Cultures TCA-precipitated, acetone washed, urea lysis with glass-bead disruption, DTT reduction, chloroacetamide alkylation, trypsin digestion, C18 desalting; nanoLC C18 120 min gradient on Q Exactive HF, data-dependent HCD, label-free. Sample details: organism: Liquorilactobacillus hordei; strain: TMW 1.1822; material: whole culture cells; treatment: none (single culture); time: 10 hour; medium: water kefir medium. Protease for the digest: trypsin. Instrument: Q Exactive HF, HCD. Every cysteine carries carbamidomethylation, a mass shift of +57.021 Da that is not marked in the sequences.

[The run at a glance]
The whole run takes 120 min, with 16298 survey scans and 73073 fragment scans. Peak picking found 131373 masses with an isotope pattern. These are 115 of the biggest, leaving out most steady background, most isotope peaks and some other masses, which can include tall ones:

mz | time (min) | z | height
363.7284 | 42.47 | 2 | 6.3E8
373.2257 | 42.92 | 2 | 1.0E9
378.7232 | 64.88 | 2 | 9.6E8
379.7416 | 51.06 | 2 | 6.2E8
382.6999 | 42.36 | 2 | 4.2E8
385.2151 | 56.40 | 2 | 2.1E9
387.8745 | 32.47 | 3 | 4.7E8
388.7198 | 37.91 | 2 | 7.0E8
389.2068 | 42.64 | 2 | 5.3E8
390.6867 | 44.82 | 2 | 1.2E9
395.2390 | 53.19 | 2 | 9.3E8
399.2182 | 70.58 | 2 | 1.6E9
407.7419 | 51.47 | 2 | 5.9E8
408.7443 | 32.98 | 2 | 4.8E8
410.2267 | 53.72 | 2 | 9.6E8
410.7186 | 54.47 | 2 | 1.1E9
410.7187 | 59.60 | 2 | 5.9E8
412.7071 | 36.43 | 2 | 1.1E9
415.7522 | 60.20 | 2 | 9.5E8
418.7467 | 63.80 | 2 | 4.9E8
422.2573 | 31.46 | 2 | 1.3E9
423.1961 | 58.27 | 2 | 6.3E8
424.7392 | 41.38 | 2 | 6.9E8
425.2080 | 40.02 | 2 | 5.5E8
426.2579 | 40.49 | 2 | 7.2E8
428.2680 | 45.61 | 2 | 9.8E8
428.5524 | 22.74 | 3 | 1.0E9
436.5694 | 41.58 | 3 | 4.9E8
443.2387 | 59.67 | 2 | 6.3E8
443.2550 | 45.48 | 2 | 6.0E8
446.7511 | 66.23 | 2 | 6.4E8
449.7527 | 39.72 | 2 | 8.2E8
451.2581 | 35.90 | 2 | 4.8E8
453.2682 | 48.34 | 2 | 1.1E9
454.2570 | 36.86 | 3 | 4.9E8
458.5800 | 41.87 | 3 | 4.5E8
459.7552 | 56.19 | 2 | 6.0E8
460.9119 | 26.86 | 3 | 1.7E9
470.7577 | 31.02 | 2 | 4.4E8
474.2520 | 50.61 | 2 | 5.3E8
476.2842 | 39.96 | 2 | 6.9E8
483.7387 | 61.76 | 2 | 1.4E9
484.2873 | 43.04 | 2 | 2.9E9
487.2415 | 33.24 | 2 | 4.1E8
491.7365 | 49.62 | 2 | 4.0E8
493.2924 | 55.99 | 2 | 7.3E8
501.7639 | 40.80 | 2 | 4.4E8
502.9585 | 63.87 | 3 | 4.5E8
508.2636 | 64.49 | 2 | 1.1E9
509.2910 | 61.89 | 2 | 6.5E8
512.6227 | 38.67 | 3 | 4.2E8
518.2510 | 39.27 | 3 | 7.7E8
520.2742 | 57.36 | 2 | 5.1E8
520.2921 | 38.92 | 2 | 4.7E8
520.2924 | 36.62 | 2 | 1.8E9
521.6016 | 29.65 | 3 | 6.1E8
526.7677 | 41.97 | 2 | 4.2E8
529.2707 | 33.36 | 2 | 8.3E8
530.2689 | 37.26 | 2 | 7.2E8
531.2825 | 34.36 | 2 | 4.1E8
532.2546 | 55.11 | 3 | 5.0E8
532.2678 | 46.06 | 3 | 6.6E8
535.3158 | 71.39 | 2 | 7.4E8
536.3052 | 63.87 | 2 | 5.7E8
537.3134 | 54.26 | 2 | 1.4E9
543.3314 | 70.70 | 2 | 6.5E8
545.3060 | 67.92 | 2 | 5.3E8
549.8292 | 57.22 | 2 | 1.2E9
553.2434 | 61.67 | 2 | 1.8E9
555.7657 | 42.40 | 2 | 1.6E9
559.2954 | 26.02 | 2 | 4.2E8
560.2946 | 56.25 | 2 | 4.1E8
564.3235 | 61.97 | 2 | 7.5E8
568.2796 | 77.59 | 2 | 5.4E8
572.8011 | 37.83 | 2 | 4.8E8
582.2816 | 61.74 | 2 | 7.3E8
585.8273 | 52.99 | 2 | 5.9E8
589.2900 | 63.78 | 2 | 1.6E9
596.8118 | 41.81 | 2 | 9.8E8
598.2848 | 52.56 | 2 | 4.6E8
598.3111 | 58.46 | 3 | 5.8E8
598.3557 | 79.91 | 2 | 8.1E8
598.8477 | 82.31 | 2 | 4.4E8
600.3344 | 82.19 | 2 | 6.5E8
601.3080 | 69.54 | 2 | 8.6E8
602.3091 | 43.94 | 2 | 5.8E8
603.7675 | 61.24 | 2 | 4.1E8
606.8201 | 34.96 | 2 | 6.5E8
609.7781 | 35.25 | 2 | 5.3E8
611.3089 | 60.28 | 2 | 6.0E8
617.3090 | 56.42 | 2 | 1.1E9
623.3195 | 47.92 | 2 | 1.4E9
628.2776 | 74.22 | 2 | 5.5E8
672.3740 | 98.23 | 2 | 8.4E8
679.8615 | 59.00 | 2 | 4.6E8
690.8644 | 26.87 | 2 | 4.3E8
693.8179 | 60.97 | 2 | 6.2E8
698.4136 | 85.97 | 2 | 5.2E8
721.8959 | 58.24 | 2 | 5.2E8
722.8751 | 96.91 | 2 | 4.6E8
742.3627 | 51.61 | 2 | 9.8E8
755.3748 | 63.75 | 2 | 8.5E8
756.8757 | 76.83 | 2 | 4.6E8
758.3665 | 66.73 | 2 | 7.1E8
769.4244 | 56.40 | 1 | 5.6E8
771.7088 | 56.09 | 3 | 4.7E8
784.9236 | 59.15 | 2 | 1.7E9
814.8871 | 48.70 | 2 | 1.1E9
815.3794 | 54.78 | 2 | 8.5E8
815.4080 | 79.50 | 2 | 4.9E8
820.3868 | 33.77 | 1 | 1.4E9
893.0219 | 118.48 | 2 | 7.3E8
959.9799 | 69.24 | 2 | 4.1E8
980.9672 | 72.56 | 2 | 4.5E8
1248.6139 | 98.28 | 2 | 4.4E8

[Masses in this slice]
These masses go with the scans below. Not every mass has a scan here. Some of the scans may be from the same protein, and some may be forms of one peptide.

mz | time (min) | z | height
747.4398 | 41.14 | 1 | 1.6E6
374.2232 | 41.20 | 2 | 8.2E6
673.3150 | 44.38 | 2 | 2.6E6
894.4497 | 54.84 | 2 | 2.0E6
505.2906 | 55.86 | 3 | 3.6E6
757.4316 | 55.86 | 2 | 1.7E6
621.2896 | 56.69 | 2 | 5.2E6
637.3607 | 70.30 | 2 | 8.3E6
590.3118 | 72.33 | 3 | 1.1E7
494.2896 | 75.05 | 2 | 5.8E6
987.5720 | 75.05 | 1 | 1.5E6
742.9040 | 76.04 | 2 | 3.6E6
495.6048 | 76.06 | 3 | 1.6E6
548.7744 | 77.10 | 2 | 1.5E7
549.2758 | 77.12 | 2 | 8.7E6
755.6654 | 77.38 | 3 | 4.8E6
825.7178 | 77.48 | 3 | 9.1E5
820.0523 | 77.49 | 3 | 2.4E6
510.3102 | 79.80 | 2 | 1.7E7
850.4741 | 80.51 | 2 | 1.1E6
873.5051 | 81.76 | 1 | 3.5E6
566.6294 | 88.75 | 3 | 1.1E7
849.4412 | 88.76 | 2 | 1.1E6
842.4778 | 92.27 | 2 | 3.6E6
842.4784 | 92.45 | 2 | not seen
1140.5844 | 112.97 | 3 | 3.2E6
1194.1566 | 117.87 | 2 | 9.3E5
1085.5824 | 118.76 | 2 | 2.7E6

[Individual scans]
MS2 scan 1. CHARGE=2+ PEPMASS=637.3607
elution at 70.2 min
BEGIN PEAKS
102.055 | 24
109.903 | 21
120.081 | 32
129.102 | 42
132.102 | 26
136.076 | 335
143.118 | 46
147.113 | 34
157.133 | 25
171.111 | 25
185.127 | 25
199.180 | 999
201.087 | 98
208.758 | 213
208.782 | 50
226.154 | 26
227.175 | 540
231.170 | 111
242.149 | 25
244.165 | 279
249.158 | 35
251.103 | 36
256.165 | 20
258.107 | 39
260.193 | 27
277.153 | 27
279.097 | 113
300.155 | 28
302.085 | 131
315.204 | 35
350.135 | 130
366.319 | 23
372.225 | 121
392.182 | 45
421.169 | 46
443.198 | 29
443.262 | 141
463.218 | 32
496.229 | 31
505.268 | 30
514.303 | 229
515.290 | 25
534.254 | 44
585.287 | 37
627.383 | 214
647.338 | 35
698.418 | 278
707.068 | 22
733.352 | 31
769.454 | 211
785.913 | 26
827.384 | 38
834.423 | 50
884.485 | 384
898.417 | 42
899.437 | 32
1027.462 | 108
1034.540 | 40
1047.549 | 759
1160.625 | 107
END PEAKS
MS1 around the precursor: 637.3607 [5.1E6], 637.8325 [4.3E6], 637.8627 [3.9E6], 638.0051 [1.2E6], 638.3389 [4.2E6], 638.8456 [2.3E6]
Matched peaks: 147.113 [y1], 244.165 [y2], 315.204 [y3], 372.225 [y4], 443.262 [y5], 514.303 [y6], 627.383 [y7], 698.418 [y8], 769.454 [y9], 884.485 [y10], 1047.549 [y11], 1160.625 [y12], 227.175 [b2], 505.268 [b4], 647.338 [b6], 129.102 [y1-H2O], 226.154 [y2-H2O], 199.180 [a2], 157.133 [internal AI-CO], 185.127 [internal AI], 249.158 [internal LY-CO], 251.103 [internal YD-CO], 256.165 [internal AAI], 258.107 [internal DAA], 277.153 [internal LY], 279.097 [internal YD], 350.135 [internal YDA], 392.182 [internal LYD], 421.169 [internal YDAA], 463.218 [internal LYDA], 136.076 [imm(Y)]
Putative IDs:
1. ILYDAAIAAGAPK | 99%
Protein: Aldehyde-alcohol dehydrogenase (BSQ49_09535, A0A3Q8CY04, Liquorilactobacillus hordei)

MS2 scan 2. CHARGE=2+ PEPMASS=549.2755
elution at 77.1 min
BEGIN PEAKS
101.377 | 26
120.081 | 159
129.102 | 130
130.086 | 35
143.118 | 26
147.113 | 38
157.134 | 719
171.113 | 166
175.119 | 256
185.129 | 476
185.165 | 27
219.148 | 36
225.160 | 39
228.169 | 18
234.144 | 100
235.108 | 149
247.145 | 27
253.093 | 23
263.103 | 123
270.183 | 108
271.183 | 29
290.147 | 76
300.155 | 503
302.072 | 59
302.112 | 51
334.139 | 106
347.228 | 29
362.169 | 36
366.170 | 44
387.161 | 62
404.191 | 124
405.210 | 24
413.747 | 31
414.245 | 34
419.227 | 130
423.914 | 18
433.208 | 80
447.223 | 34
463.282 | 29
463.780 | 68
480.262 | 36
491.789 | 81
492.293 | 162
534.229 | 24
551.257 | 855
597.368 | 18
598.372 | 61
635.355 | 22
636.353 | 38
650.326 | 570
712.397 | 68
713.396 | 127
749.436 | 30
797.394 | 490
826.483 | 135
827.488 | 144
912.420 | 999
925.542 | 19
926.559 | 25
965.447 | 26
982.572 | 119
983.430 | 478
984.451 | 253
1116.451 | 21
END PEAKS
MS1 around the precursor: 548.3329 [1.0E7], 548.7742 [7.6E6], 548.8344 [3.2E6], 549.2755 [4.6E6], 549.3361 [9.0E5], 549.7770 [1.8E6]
Matched peaks: 175.119 [y1], 290.147 [y2], 404.191 [y3], 551.257 [y4], 650.326 [y5], 797.394 [y6], 912.420 [y7], 185.129 [b2], 300.155 [b3], 447.223 [b4], 387.161 [y3-NH3], 534.229 [y4-NH3], 965.447 [y8-H2O], 157.134 [a2], 419.227 [a4], 219.148 [internal FV-CO], 235.108 [internal DF-CO], 247.145 [internal FV], 263.103 [internal DF], 334.139 [internal ADF], 362.169 [internal DFV], 433.208 [internal ADFV], 120.081 [imm(F)]
Putative IDs:
1. IADFVFNDR via the M+1 peak | 99%
Protein: Aldehyde-alcohol dehydrogenase (BSQ49_09535, A0A3Q8CY04, Liquorilactobacillus hordei)

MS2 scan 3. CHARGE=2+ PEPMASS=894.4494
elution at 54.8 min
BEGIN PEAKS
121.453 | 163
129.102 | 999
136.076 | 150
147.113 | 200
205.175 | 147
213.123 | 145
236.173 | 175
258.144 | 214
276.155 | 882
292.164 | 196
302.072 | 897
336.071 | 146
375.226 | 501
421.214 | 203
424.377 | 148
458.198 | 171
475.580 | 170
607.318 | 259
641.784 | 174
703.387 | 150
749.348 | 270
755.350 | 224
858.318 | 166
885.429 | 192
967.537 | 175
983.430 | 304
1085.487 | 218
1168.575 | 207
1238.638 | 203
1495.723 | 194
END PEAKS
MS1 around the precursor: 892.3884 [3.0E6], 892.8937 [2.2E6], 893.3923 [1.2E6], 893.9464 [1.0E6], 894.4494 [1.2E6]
Matched peaks: 147.113 [y1], 276.155 [y2], 375.226 [y3], 703.387 [y6], 1238.638 [y11], 1495.723 [y13], 292.164 [b2], 421.214 [b3], 749.348 [b6], 983.430 [b8], 129.102 [y1-H2O], 258.144 [y2-H2O], 641.784 [b11-NH3²⁺], 885.429 [precursor-NH3²⁺], 136.076 [imm(Y)]
Putative IDs:
1. KYEQAEAYTNTLVEK via the M+1 peak | 99%
Protein: Aldehyde-alcohol dehydrogenase (BSQ49_09535, A0A3Q8CY04, Liquorilactobacillus hordei)

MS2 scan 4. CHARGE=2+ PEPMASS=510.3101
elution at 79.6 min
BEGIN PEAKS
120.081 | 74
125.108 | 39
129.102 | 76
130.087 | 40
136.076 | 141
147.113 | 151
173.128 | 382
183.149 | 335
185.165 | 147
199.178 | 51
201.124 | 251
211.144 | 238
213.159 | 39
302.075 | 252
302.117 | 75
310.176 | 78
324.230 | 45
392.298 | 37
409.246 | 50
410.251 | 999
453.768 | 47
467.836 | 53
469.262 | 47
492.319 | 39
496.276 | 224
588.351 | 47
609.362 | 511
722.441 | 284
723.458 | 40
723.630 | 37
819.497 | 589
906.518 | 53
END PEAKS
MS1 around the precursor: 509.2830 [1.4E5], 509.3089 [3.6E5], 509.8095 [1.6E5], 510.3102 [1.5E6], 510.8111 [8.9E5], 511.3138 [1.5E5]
Matched peaks: 147.113 [y1], 310.176 [y2], 409.246 [y3], 496.276 [y4], 609.362 [y5], 722.441 [y6], 819.497 [y7], 410.251 [y7²⁺], 906.518 [y8], 453.768 [y8²⁺], 201.124 [b2], 129.102 [y1-H2O], 130.087 [y1-NH3], 173.128 [a2], 183.149 [internal PL-CO], 211.144 [internal PL], 324.230 [internal PLL], 136.076 [imm(Y)]
Putative IDs:
1. LSPLLSVYK | 99%
Protein: Aldehyde-alcohol dehydrogenase (BSQ49_09535, A0A3Q8CY04, Liquorilactobacillus hordei)

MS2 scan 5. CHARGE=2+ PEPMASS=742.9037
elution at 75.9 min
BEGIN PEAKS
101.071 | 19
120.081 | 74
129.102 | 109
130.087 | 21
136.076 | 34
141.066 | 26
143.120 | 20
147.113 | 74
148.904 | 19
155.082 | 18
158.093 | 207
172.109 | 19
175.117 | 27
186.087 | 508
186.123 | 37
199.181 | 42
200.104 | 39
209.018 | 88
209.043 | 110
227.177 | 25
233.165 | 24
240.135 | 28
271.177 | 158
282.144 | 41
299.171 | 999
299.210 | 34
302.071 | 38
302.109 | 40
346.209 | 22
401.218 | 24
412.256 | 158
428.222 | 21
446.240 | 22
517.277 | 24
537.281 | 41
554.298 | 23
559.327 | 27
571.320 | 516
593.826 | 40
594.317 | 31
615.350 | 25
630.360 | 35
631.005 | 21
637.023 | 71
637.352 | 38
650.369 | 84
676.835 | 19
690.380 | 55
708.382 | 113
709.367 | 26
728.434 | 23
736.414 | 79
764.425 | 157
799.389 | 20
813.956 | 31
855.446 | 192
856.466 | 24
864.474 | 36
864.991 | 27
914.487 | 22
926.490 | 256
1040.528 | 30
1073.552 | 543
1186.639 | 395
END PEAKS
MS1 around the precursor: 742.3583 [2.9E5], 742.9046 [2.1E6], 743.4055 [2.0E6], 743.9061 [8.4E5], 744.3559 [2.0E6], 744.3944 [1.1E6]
Matched peaks: 147.113 [y1], 346.209 [y3], 571.320 [y5], 708.382 [y6], 855.446 [y7], 428.222 [y7²⁺], 926.490 [y8], 1073.552 [y9], 537.281 [y9²⁺], 1186.639 [y10], 593.826 [y10²⁺], 650.369 [y11²⁺], 186.087 [b2], 299.171 [b3], 412.256 [b4], 559.327 [b5], 630.360 [b6], 914.487 [b8], 129.102 [y1-H2O], 130.087 [y1-NH3], 554.298 [y5-NH3], 282.144 [b3-NH3], 158.093 [a2], 271.177 [a3], 172.109 [internal QA-CO], 199.181 [internal II-CO], 200.104 [internal QA], 227.177 [internal II], 101.071 [imm(Q)], 120.081 [imm(F)]
Putative IDs:
1. NAIIFAFHPQAQK | 99%
Protein: Aldehyde-alcohol dehydrogenase (BSQ49_09535, A0A3Q8CY04, Liquorilactobacillus hordei)

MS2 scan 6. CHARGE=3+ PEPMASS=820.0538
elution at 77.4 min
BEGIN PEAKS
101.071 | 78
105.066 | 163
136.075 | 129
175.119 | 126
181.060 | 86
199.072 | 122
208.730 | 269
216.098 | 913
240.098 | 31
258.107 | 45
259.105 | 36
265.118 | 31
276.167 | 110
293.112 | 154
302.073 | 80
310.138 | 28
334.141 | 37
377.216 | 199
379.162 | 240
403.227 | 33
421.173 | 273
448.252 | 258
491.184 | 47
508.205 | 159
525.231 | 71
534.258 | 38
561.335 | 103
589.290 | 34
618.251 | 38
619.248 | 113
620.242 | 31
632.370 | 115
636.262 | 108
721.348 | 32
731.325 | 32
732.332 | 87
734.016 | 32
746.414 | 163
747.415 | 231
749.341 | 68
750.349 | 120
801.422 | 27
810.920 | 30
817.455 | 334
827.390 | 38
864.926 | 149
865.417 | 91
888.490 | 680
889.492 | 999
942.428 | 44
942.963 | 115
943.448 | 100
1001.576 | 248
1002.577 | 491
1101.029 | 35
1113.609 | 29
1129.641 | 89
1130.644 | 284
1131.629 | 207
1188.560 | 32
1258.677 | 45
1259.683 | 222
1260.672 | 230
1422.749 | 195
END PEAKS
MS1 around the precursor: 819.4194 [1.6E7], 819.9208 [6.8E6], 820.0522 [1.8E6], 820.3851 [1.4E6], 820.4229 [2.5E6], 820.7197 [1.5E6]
Matched peaks: 175.119 [y1], 403.227 [y3], 589.290 [y5], 827.390 [y7], 942.428 [y8], 1188.560 [y10], 864.926 [y17²⁺], 942.963 [y19²⁺], 734.016 [y22³⁺], 259.105 [b3]
Putative IDs:
1. SGNPSMGVGAGNGAIFVDHTADLDR | 90%
Protein: Aldehyde-alcohol dehydrogenase (BSQ49_09535, A0A3Q8CY04, Liquorilactobacillus hordei)
Probably co-isolated: SQYEQIAANALATTR (2+, m/z 818.92): 216.098 [b2], 276.167 [y2], 377.216 [y3], 379.162 [b3], 448.252 [y4], 508.205 [b4], 561.335 [y5], 632.370 [y6], 636.262 [b5], 746.414 [y7], 749.341 [b6], 817.455 [y8], 888.490 [y9], 1001.576 [y10], 1258.677 [y12]

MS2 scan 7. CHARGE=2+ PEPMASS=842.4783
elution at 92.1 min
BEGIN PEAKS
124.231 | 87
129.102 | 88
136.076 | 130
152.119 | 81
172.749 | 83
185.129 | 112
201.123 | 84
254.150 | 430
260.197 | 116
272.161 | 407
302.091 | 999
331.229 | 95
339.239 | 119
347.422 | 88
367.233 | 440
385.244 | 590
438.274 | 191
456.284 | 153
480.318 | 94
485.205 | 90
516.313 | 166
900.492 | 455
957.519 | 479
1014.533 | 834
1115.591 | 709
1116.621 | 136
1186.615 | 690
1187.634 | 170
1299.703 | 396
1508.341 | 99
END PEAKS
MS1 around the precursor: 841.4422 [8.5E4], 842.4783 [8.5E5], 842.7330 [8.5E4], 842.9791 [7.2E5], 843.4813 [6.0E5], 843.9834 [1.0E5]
Matched peaks: 260.197 [y2], 331.229 [y3], 516.313 [y5], 900.492 [y9], 957.519 [y10], 1014.533 [y11], 1115.591 [y12], 1186.615 [y13], 1299.703 [y14], 185.129 [b2], 272.161 [b3], 385.244 [b4], 129.102 [y1-H2O], 254.150 [b3-H2O], 367.233 [b4-H2O], 480.318 [b5-H2O], 201.123 [internal SI]
Putative IDs:
1. IASILATGGPGMVNAALK | 99%
Protein: Aldehyde-alcohol dehydrogenase (BSQ49_09535, A0A3Q8CY04, Liquorilactobacillus hordei)

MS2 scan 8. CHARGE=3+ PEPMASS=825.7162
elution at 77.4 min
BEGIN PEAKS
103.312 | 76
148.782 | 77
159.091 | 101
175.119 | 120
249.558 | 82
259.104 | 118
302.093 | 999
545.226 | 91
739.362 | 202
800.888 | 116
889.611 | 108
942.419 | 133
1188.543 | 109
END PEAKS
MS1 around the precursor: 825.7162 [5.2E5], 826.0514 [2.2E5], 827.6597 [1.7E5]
Matched peaks: 175.119 [y1], 942.419 [y8], 1188.543 [y10], 800.888 [y15²⁺], 259.104 [b3]
Putative IDs:
1. SGNPSM[+15.9949]GVGAGNGAIFVDHTADLDR via the M+1 peak | 55%
Protein: Aldehyde-alcohol dehydrogenase (BSQ49_09535, A0A3Q8CY04, Liquorilactobacillus hordei), if the peptide is right

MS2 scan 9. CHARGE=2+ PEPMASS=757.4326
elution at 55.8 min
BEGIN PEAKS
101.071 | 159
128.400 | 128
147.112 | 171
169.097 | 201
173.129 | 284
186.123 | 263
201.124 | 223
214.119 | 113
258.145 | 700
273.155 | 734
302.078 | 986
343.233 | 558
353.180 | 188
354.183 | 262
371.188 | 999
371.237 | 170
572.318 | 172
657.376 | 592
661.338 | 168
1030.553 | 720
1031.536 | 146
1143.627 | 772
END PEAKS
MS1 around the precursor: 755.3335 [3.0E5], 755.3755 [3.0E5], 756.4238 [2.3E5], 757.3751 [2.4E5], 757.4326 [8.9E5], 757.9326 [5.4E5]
Matched peaks: 147.112 [y1], 1030.553 [y10], 1143.627 [y11], 572.318 [y11²⁺], 657.376 [y13²⁺], 201.124 [b2], 258.145 [b3], 173.129 [a2], 101.071 [imm(Q)]
Putative IDs:
1. TVGIIGEDKVAGQVK | 90%
Protein: Aldehyde-alcohol dehydrogenase (BSQ49_09535, A0A3Q8CY04, Liquorilactobacillus hordei)

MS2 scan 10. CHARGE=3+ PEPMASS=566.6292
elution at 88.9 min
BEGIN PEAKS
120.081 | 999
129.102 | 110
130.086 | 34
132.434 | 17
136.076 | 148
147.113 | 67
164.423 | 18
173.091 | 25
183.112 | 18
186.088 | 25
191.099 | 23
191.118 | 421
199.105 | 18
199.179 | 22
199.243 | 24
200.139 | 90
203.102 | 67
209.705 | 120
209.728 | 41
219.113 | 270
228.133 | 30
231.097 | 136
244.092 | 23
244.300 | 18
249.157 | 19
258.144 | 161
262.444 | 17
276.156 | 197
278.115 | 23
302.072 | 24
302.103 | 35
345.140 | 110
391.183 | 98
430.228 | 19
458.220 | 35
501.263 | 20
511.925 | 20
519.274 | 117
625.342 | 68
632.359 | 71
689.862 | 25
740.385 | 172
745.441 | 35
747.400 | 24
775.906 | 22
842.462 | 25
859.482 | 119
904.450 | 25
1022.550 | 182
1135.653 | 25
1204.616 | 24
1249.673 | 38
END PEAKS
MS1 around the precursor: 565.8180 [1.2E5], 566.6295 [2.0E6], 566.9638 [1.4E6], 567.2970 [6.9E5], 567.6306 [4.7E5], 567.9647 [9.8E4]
Matched peaks: 147.113 [y1], 276.156 [y2], 391.183 [y3], 519.274 [y4], 632.359 [y5], 745.441 [y6], 859.482 [y7], 1022.550 [y8], 1135.653 [y9], 1249.673 [y10], 625.342 [y10²⁺], 689.862 [y11²⁺], 740.385 [y12²⁺], 775.906 [y13²⁺], 219.113 [b2], 129.102 [y1-H2O], 130.086 [y1-NH3], 258.144 [y2-H2O], 501.263 [y4-H2O], 842.462 [y7-NH3], 191.118 [a2], 173.091 [internal AT], 200.139 [internal NI-CO], 203.102 [internal TE-CO], 228.133 [internal NI], 231.097 [internal TE], 244.092 [internal EN], 278.115 [internal YN], 345.140 [internal TEN], 458.220 [internal TENI], 120.081 [imm(F)], 136.076 [imm(Y)]
Putative IDs:
1. FATENIYNLIKDEK | 99%
Protein: Aldehyde-alcohol dehydrogenase (BSQ49_09535, A0A3Q8CY04, Liquorilactobacillus hordei)

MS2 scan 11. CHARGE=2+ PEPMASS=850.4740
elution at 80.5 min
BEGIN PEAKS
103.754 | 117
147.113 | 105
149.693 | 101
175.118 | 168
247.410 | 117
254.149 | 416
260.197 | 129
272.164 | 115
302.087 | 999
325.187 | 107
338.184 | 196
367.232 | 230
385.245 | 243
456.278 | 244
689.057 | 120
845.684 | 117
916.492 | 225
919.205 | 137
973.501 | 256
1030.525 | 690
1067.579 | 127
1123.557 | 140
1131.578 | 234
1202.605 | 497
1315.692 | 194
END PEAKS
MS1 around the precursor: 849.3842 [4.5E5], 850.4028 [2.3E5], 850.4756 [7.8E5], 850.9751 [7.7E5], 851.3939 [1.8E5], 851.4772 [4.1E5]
Against scan 7, this peptide measures about 15.99 Da heavier. Shared peaks include scan 7's b3, b4 and y2. Shifted by that mass: scan 7's y9 to 916.492, y10 to 973.501, y11 to 1030.525, y12 to 1131.578, y13 to 1202.605.
Matched peaks: 147.113 [y1], 260.197 [y2], 916.492 [y9], 973.501 [y10], 1030.525 [y11], 1131.578 [y12], 1202.605 [y13], 1315.692 [y14], 272.164 [b3], 385.245 [b4], 1067.579 [y12-CH4SO], 254.149 [b3-H2O], 367.232 [b4-H2O]
Putative IDs:
1. IASILATGGPGM[+15.9949]VNAALK | 98%
Protein: Aldehyde-alcohol dehydrogenase (BSQ49_09535, A0A3Q8CY04, Liquorilactobacillus hordei)

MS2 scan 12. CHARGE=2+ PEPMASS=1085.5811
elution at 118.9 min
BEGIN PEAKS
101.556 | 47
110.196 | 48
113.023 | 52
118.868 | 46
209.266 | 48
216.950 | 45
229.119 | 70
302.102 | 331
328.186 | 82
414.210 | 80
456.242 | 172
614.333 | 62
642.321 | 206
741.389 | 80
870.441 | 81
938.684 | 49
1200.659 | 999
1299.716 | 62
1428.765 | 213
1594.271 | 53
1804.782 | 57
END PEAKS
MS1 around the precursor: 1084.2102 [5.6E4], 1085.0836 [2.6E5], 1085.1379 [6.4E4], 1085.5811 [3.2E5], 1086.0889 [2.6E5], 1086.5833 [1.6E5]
Matched peaks: 1200.659 [y11], 1299.716 [y12], 1428.765 [y13], 229.119 [b2], 328.186 [b3], 456.242 [b4], 642.321 [b5], 741.389 [b6], 870.441 [b7], 414.210 [internal VQW]
Putative IDs:
1. DIVQWVEVPSLDNTTALIR via the M+1 peak | 90%
Protein: Aldehyde-alcohol dehydrogenase (BSQ49_09535, A0A3Q8CY04, Liquorilactobacillus hordei)

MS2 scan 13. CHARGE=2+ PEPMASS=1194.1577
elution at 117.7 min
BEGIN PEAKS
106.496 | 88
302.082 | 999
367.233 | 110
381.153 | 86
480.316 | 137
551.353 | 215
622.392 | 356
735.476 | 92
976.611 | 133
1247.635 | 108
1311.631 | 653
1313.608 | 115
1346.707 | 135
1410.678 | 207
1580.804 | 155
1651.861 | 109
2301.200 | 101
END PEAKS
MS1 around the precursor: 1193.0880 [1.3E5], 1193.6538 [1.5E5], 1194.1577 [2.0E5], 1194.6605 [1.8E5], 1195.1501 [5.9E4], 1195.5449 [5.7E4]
Matched peaks: 1311.631 [y12], 1410.678 [y13], 1580.804 [y15], 1651.861 [y16], 622.392 [b7], 735.476 [b8], 976.611 [b11], 367.233 [internal PLGV], 480.316 [internal PLGVL], 551.353 [internal PLGVLA]
Putative IDs:
1. IAAPLGVLAGIVPTTNPTSTAM[+15.9949]FK via the M+1 peak | 60%
Protein: Aldehyde-alcohol dehydrogenase (BSQ49_09535, A0A3Q8CY04, Liquorilactobacillus hordei), if the peptide is right

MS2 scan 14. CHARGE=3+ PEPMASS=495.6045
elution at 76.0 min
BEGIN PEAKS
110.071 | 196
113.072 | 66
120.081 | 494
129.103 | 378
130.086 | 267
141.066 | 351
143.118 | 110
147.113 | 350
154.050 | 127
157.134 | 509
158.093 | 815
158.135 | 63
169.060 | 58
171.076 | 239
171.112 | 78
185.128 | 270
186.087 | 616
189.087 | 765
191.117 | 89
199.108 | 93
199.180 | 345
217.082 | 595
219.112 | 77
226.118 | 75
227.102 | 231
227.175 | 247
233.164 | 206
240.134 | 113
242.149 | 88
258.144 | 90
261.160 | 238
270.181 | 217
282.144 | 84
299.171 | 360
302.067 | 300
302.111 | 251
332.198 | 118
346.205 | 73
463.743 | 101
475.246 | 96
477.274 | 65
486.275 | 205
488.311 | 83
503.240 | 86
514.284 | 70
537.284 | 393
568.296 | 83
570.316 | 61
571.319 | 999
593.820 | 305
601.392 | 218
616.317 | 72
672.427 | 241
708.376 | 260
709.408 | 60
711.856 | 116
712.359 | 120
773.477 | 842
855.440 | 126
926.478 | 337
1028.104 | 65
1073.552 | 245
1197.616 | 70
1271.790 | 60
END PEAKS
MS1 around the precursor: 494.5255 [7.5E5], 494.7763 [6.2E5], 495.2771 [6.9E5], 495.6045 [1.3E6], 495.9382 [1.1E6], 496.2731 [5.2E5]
Same neutral mass as scan 5, at another charge and at about the same time. Shared peaks include scan 5's y3, y5, y6, y7, y8, y9, y9²⁺ and y10²⁺.
Matched peaks: 147.113 [y1], 346.205 [y3], 571.319 [y5], 708.376 [y6], 855.440 [y7], 926.478 [y8], 463.743 [y8²⁺], 1073.552 [y9], 537.284 [y9²⁺], 593.820 [y10²⁺], 186.087 [b2], 299.171 [b3], 129.103 [y1-H2O], 130.086 [y1-NH3], 258.144 [y2-NH3], 169.060 [b2-NH3], 282.144 [b3-NH3], 158.093 [a2], 157.134 [internal AI-CO], 185.128 [internal AI], 191.117 [internal FA-CO], 199.180 [internal II-CO], 219.112 [internal FA], 226.118 [internal PQ], 227.175 [internal II], 233.164 [internal IF-CO], 261.160 [internal IF], 332.198 [internal IFA], 503.240 [internal FAFH], 110.071 [imm(H)], 120.081 [imm(F)], 158.135 [internal AI-CO 13C]
Putative IDs:
1. NAIIFAFHPQAQK | 99%
Protein: Aldehyde-alcohol dehydrogenase (BSQ49_09535, A0A3Q8CY04, Liquorilactobacillus hordei)

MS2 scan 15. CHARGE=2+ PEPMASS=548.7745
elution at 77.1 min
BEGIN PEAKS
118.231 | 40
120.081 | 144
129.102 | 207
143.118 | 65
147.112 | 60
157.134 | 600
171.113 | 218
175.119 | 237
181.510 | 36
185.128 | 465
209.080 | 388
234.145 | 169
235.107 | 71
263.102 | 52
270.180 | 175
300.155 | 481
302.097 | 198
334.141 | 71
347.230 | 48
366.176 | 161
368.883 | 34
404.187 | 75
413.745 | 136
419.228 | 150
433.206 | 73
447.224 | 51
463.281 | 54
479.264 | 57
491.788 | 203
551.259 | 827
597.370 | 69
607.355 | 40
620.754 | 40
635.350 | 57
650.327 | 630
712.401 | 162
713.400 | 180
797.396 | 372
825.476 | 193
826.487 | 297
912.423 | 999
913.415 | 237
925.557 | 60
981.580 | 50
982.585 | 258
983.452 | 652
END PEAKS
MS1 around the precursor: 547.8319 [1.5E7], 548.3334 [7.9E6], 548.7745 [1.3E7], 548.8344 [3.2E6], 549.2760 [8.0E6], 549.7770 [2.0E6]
Matched peaks: 175.119 [y1], 404.187 [y3], 551.259 [y4], 650.327 [y5], 797.396 [y6], 912.423 [y7], 983.452 [y8], 185.128 [b2], 300.155 [b3], 447.224 [b4], 157.134 [a2], 419.228 [a4], 235.107 [internal DF-CO], 263.102 [internal DF], 334.141 [internal ADF], 433.206 [internal ADFV], 120.081 [imm(F)]
Putative IDs:
1. IADFVFNDR | 99%
Protein: Aldehyde-alcohol dehydrogenase (BSQ49_09535, A0A3Q8CY04, Liquorilactobacillus hordei)
Probably co-isolated: IGVIDHLLSK (2+, m/z 547.83): 147.112 [y1], 171.113 [b2], 234.145 [y2], 270.180 [b3], 347.230 [y3], 597.370 [y5], 635.350 [b6], 712.401 [y6], 981.580 [y9]

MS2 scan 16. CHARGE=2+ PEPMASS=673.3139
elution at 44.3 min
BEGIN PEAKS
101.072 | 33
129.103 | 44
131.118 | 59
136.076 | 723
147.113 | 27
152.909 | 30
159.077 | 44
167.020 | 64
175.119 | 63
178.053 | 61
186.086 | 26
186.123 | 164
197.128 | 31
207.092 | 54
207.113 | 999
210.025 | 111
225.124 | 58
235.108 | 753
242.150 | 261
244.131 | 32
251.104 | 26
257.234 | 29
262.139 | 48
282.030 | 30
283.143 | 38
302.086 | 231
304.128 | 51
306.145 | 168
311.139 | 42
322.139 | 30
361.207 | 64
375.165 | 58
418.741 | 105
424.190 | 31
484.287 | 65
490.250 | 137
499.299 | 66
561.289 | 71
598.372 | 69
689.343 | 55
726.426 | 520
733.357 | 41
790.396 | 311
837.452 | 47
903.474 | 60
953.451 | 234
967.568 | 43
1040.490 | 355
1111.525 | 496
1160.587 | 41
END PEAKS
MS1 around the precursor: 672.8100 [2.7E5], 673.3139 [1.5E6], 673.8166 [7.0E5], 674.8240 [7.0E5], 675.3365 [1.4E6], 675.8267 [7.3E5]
Matched peaks: 147.113 [y1], 262.139 [y2], 361.207 [y3], 490.250 [y4], 561.289 [y5], 689.343 [y6], 790.396 [y7], 953.451 [y8], 1040.490 [y9], 1111.525 [y10], 235.108 [b2], 306.145 [b3], 129.103 [y1-H2O], 244.131 [y2-H2O], 375.165 [b4-H2O], 207.113 [a2], 159.077 [internal AS], 251.104 [internal SY], 304.128 [internal YAS-H2O], 322.139 [internal YAS], 101.072 [imm(Q)], 136.076 [imm(Y)]
Putative IDs:
1. AYASYTQAEVDK | 99%
Protein: Aldehyde-alcohol dehydrogenase (BSQ49_09535, A0A3Q8CY04, Liquorilactobacillus hordei)

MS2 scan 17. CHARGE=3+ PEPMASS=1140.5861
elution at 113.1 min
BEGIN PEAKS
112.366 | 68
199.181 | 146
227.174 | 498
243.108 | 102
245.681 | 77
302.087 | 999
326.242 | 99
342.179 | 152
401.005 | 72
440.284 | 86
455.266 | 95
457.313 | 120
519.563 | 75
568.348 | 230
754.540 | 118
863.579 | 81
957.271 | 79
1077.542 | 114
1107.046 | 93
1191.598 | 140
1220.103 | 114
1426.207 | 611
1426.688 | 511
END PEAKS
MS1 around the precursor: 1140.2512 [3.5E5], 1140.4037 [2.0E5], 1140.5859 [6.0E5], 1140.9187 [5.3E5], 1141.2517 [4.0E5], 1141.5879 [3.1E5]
Matched peaks: 1220.103 [y24²⁺], 1426.207 [y28²⁺], 227.174 [b2], 326.242 [b3], 440.284 [b4], 568.348 [b5], 1191.598 [b23²⁺], 1077.542 [b11-NH3], 199.181 [a2], 243.108 [internal NQ]
Putative IDs:
1. ILVNQPDSLGGIGDIYSDALRPSMTLGTGSWGK via the M+1 peak | 60%
Protein: Aldehyde-alcohol dehydrogenase (BSQ49_09535, A0A3Q8CY04, Liquorilactobacillus hordei), if the peptide is right

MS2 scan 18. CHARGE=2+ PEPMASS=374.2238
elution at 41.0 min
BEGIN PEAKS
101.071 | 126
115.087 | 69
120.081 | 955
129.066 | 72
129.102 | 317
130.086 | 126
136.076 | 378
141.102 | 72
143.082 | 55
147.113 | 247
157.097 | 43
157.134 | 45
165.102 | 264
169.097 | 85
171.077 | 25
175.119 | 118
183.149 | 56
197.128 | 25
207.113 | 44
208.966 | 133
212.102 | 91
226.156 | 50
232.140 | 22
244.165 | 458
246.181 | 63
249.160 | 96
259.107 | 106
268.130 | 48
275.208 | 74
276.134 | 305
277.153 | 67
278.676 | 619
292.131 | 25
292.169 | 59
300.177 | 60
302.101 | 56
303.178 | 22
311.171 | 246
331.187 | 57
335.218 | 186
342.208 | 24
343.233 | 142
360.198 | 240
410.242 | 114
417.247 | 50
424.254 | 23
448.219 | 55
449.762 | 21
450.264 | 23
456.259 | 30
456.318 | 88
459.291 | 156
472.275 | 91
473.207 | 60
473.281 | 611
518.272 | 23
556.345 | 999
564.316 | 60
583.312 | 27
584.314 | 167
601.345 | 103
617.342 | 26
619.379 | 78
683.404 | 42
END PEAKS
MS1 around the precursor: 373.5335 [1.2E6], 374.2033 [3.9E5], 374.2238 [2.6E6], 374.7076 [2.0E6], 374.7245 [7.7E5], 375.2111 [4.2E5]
Matched peaks: 147.113 [y1], 244.165 [y2], 343.233 [y3], 456.318 [y4], 619.379 [y5], 129.066 [b2], 292.131 [b3], 129.102 [y1-H2O], 130.086 [y1-NH3], 226.156 [y2-H2O], 101.071 [a2], 136.076 [imm(Y)]
Putative IDs:
1. GAYIVPK | 99%
Protein: Aldehyde-alcohol dehydrogenase (BSQ49_09535, A0A3Q8CY04, Liquorilactobacillus hordei)

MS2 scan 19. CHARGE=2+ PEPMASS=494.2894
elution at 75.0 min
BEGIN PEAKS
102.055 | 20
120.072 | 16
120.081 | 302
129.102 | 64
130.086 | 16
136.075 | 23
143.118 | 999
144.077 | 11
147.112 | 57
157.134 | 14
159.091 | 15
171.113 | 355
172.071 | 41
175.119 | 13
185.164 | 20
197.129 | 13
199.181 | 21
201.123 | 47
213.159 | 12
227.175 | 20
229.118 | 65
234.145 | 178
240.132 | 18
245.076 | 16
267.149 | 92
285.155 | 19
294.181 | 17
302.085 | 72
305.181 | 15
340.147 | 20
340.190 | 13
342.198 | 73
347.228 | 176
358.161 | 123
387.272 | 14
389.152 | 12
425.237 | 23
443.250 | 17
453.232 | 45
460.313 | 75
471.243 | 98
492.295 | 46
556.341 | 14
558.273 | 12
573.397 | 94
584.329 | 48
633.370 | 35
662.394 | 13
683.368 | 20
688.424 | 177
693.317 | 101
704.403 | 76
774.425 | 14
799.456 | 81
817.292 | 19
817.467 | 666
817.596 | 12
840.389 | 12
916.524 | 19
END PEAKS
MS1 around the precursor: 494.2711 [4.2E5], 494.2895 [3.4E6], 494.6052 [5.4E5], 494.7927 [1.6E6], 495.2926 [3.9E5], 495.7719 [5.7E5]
Matched peaks: 147.112 [y1], 234.145 [y2], 347.228 [y3], 460.313 [y4], 573.397 [y5], 688.424 [y6], 817.467 [y7], 171.113 [b2], 129.102 [y1-H2O], 130.086 [y1-NH3], 799.456 [y7-H2O], 143.118 [a2], 199.181 [internal LL-CO], 201.123 [internal LS], 227.175 [internal LL], 229.118 [internal VE], 245.076 [internal ED], 358.161 [internal EDL], 471.243 [internal EDLL], 102.055 [imm(E)]
Putative IDs:
1. AVEDLLLSK | 99%
Protein: Aldehyde-alcohol dehydrogenase (BSQ49_09535, A0A3Q8CY04, Liquorilactobacillus hordei)

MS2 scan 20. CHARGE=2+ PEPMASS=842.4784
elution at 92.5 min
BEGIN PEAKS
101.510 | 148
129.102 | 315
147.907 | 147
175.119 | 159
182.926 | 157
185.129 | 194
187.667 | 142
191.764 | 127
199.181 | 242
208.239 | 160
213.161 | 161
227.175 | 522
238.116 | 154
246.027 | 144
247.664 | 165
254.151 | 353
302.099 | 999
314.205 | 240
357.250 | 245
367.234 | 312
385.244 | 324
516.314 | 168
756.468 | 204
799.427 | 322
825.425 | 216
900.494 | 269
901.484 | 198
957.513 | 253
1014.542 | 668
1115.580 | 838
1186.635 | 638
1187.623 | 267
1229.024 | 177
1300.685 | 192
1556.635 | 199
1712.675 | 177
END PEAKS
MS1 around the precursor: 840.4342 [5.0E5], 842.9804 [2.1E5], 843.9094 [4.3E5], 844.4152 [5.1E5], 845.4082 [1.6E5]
The same precursor as scan 7 and at about the same time. The peaks in common include that scan's b2, b4, y5, y9, y10, y11, y12 and y13.
Matched peaks: 516.314 [y5], 900.494 [y9], 957.513 [y10], 1014.542 [y11], 1115.580 [y12], 1186.635 [y13], 185.129 [b2], 385.244 [b4], 129.102 [y1-H2O], 314.205 [y3-NH3], 254.151 [b3-H2O], 367.234 [b4-H2O], 357.250 [a4], 199.181 [internal IL-CO], 227.175 [internal IL]
Putative IDs:
1. IASILATGGPGMVNAALK | 90%
Protein: Aldehyde-alcohol dehydrogenase (BSQ49_09535, A0A3Q8CY04, Liquorilactobacillus hordei)

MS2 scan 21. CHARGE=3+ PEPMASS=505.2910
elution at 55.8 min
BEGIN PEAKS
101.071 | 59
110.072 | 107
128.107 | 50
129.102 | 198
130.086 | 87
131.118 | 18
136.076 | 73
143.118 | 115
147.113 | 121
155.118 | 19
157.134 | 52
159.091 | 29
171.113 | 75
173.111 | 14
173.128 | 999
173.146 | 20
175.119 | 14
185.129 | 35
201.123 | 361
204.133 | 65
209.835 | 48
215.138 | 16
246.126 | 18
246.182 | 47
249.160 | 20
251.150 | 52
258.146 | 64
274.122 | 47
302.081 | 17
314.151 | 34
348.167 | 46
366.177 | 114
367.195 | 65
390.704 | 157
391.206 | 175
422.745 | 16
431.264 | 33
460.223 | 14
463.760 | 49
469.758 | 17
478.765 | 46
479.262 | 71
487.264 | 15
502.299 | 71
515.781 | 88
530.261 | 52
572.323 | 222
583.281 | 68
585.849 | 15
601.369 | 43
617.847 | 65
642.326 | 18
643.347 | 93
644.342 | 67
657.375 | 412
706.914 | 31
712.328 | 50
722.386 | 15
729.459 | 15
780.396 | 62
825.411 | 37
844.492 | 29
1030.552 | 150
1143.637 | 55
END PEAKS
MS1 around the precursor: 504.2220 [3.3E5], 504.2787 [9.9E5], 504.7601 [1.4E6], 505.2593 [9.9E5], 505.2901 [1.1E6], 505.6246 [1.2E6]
The same neutral mass as scan 9, at another charge and at about the same time. The peaks in common include scan 9's b2, b3, y1, y10, y11, y11²⁺ and y13²⁺.
Matched peaks: 147.113 [y1], 246.182 [y2], 431.264 [y4], 502.299 [y5], 601.369 [y6], 729.459 [y7], 844.492 [y8], 422.745 [y8²⁺], 487.264 [y9²⁺], 1030.552 [y10], 515.781 [y10²⁺], 1143.637 [y11], 572.323 [y11²⁺], 657.375 [y13²⁺], 706.914 [y14²⁺], 201.123 [b2], 258.146 [b3], 129.102 [y1-H2O], 130.086 [y1-NH3], 173.128 [a2], 143.118 [internal GI-CO], 171.113 [internal GI], 101.071 [imm(Q)]
Putative IDs:
1. TVGIIGEDKVAGQVK | 99%
Protein: Aldehyde-alcohol dehydrogenase (BSQ49_09535, A0A3Q8CY04, Liquorilactobacillus hordei)

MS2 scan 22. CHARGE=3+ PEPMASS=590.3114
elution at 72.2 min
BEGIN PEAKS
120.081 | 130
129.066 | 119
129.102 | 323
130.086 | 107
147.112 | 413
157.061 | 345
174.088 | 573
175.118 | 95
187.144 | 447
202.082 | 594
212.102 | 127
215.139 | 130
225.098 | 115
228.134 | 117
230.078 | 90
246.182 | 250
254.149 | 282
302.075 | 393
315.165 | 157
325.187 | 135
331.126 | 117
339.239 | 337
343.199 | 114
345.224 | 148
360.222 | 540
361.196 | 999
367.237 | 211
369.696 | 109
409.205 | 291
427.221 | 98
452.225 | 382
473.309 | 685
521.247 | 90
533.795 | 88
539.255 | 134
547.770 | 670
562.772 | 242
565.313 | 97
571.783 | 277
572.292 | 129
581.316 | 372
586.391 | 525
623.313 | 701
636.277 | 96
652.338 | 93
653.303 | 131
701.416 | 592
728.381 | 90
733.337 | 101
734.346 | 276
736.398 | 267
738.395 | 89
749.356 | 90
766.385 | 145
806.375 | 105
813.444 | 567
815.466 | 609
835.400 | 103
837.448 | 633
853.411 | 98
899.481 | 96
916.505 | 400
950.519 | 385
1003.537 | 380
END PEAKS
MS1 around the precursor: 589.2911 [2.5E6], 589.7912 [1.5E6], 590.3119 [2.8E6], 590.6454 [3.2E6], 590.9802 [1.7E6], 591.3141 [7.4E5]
Matched peaks: 147.112 [y1], 246.182 [y2], 360.222 [y3], 473.309 [y4], 586.391 [y5], 701.416 [y6], 815.466 [y7], 916.505 [y8], 1003.537 [y9], 202.082 [b2], 315.165 [b3], 539.255 [b5], 653.303 [b6], 766.385 [b7], 853.411 [b8], 129.102 [y1-H2O], 130.086 [y1-NH3], 343.199 [y3-NH3], 899.481 [y8-NH3], 521.247 [b5-H2O], 636.277 [b6-NH3], 749.356 [b7-NH3], 835.400 [b8-H2O], 174.088 [a2], 331.126 [internal TND], 452.225 [internal LSHN]
Putative IDs:
1. NSLSHNLSTNDLLNVK | 99%
Protein: Aldehyde-alcohol dehydrogenase (BSQ49_09535, A0A3Q8CY04, Liquorilactobacillus hordei)
Probably co-isolated: QTITIYDVAR (2+, m/z 590.32): 175.118 [y1], 345.224 [y3], 623.313 [y5], 736.398 [y6], 837.448 [y7]

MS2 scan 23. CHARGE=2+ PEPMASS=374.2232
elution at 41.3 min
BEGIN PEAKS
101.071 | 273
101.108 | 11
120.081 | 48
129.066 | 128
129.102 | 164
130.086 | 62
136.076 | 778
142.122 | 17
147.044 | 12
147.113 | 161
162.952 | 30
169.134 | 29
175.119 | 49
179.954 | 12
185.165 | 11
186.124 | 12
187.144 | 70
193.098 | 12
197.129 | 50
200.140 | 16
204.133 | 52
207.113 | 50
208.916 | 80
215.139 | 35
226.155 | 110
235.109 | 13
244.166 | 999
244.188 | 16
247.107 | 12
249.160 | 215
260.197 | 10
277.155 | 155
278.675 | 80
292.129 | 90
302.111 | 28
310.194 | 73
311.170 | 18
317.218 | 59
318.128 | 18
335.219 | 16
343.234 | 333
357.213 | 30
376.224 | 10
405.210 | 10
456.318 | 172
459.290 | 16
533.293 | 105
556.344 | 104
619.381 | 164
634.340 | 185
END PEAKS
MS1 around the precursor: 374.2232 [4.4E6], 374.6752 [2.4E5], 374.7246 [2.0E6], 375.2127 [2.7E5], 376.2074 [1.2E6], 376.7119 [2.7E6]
The same precursor as scan 18 and at about the same time. Recurring here: scan 18's b2, b3, y1, y2, y3, y4 and y5.
Matched peaks: 147.113 [y1], 244.166 [y2], 343.234 [y3], 456.318 [y4], 619.381 [y5], 310.194 [y5²⁺], 129.066 [b2], 292.129 [b3], 405.210 [b4], 129.102 [y1-H2O], 130.086 [y1-NH3], 226.155 [y2-H2O], 101.071 [a2], 169.134 [internal VP-CO], 197.129 [internal VP], 207.113 [internal AY-CO], 235.109 [internal AY], 249.160 [internal YI-CO], 277.155 [internal YI], 376.224 [internal YIV], 101.108 [imm(K)], 136.076 [imm(Y)]
Putative IDs:
1. GAYIVPK | 99%
Protein: Aldehyde-alcohol dehydrogenase (BSQ49_09535, A0A3Q8CY04, Liquorilactobacillus hordei)

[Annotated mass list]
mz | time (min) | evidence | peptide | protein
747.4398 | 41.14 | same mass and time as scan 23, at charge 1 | GAYIVPK | Aldehyde-alcohol dehydrogenase (A0A3Q8CY04)
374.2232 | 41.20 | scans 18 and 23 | GAYIVPK | Aldehyde-alcohol dehydrogenase (A0A3Q8CY04)
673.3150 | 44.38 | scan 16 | AYASYTQAEVDK | Aldehyde-alcohol dehydrogenase (A0A3Q8CY04)
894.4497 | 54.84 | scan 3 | KYEQAEAYTNTLVEK via the M+1 peak | Aldehyde-alcohol dehydrogenase (A0A3Q8CY04)
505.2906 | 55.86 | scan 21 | TVGIIGEDKVAGQVK | Aldehyde-alcohol dehydrogenase (A0A3Q8CY04)
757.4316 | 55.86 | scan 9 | TVGIIGEDKVAGQVK | Aldehyde-alcohol dehydrogenase (A0A3Q8CY04)
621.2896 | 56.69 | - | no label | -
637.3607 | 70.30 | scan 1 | ILYDAAIAAGAPK | Aldehyde-alcohol dehydrogenase (A0A3Q8CY04)
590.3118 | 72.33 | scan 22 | NSLSHNLSTNDLLNVK | Aldehyde-alcohol dehydrogenase (A0A3Q8CY04)
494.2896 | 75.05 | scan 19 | AVEDLLLSK | Aldehyde-alcohol dehydrogenase (A0A3Q8CY04)
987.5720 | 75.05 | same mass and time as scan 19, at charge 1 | AVEDLLLSK | Aldehyde-alcohol dehydrogenase (A0A3Q8CY04)
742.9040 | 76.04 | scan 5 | NAIIFAFHPQAQK | Aldehyde-alcohol dehydrogenase (A0A3Q8CY04)
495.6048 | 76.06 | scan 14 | NAIIFAFHPQAQK | Aldehyde-alcohol dehydrogenase (A0A3Q8CY04)
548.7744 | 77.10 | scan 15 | IADFVFNDR | Aldehyde-alcohol dehydrogenase (A0A3Q8CY04)
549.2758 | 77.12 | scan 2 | IADFVFNDR via the M+1 peak | Aldehyde-alcohol dehydrogenase (A0A3Q8CY04)
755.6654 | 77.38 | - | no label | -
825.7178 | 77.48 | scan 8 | SGNPSM[+15.9949]GVGAGNGAIFVDHTADLDR via the M+1 peak (uncertain) | Aldehyde-alcohol dehydrogenase (A0A3Q8CY04), if the peptide is right
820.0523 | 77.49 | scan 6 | SGNPSMGVGAGNGAIFVDHTADLDR | Aldehyde-alcohol dehydrogenase (A0A3Q8CY04)
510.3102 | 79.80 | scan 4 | LSPLLSVYK | Aldehyde-alcohol dehydrogenase (A0A3Q8CY04)
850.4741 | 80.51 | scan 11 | IASILATGGPGM[+15.9949]VNAALK | Aldehyde-alcohol dehydrogenase (A0A3Q8CY04)
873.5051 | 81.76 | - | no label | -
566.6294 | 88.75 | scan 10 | FATENIYNLIKDEK | Aldehyde-alcohol dehydrogenase (A0A3Q8CY04)
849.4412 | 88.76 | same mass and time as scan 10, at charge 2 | FATENIYNLIKDEK | Aldehyde-alcohol dehydrogenase (A0A3Q8CY04)
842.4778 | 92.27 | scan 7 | IASILATGGPGMVNAALK | Aldehyde-alcohol dehydrogenase (A0A3Q8CY04)
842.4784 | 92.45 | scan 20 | IASILATGGPGMVNAALK | Aldehyde-alcohol dehydrogenase (A0A3Q8CY04)
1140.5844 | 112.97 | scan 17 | ILVNQPDSLGGIGDIYSDALRPSMTLGTGSWGK via the M+1 peak (uncertain) | Aldehyde-alcohol dehydrogenase (A0A3Q8CY04), if the peptide is right
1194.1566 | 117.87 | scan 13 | IAAPLGVLAGIVPTTNPTSTAM[+15.9949]FK via the M+1 peak (uncertain) | Aldehyde-alcohol dehydrogenase (A0A3Q8CY04), if the peptide is right
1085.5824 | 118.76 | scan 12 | DIVQWVEVPSLDNTTALIR via the M+1 peak | Aldehyde-alcohol dehydrogenase (A0A3Q8CY04)

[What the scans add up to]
- Scans 1, 2, 3, 4, 5, 6, 7, 9, 10, 11, 12, 14, 15, 16, 18, 19, 20, 21, 22 and 23: 14 peptides of Aldehyde-alcohol dehydrogenase (BSQ49_09535, A0A3Q8CY04, Liquorilactobacillus hordei). These scans cover residues 19-33, 40-51, 89-117, 150-162, 170-201, 205-256, 288-294, 300-308, 356-364 and 445-460 of its 896 residues. Scans 8, 13 and 17 may belong here too.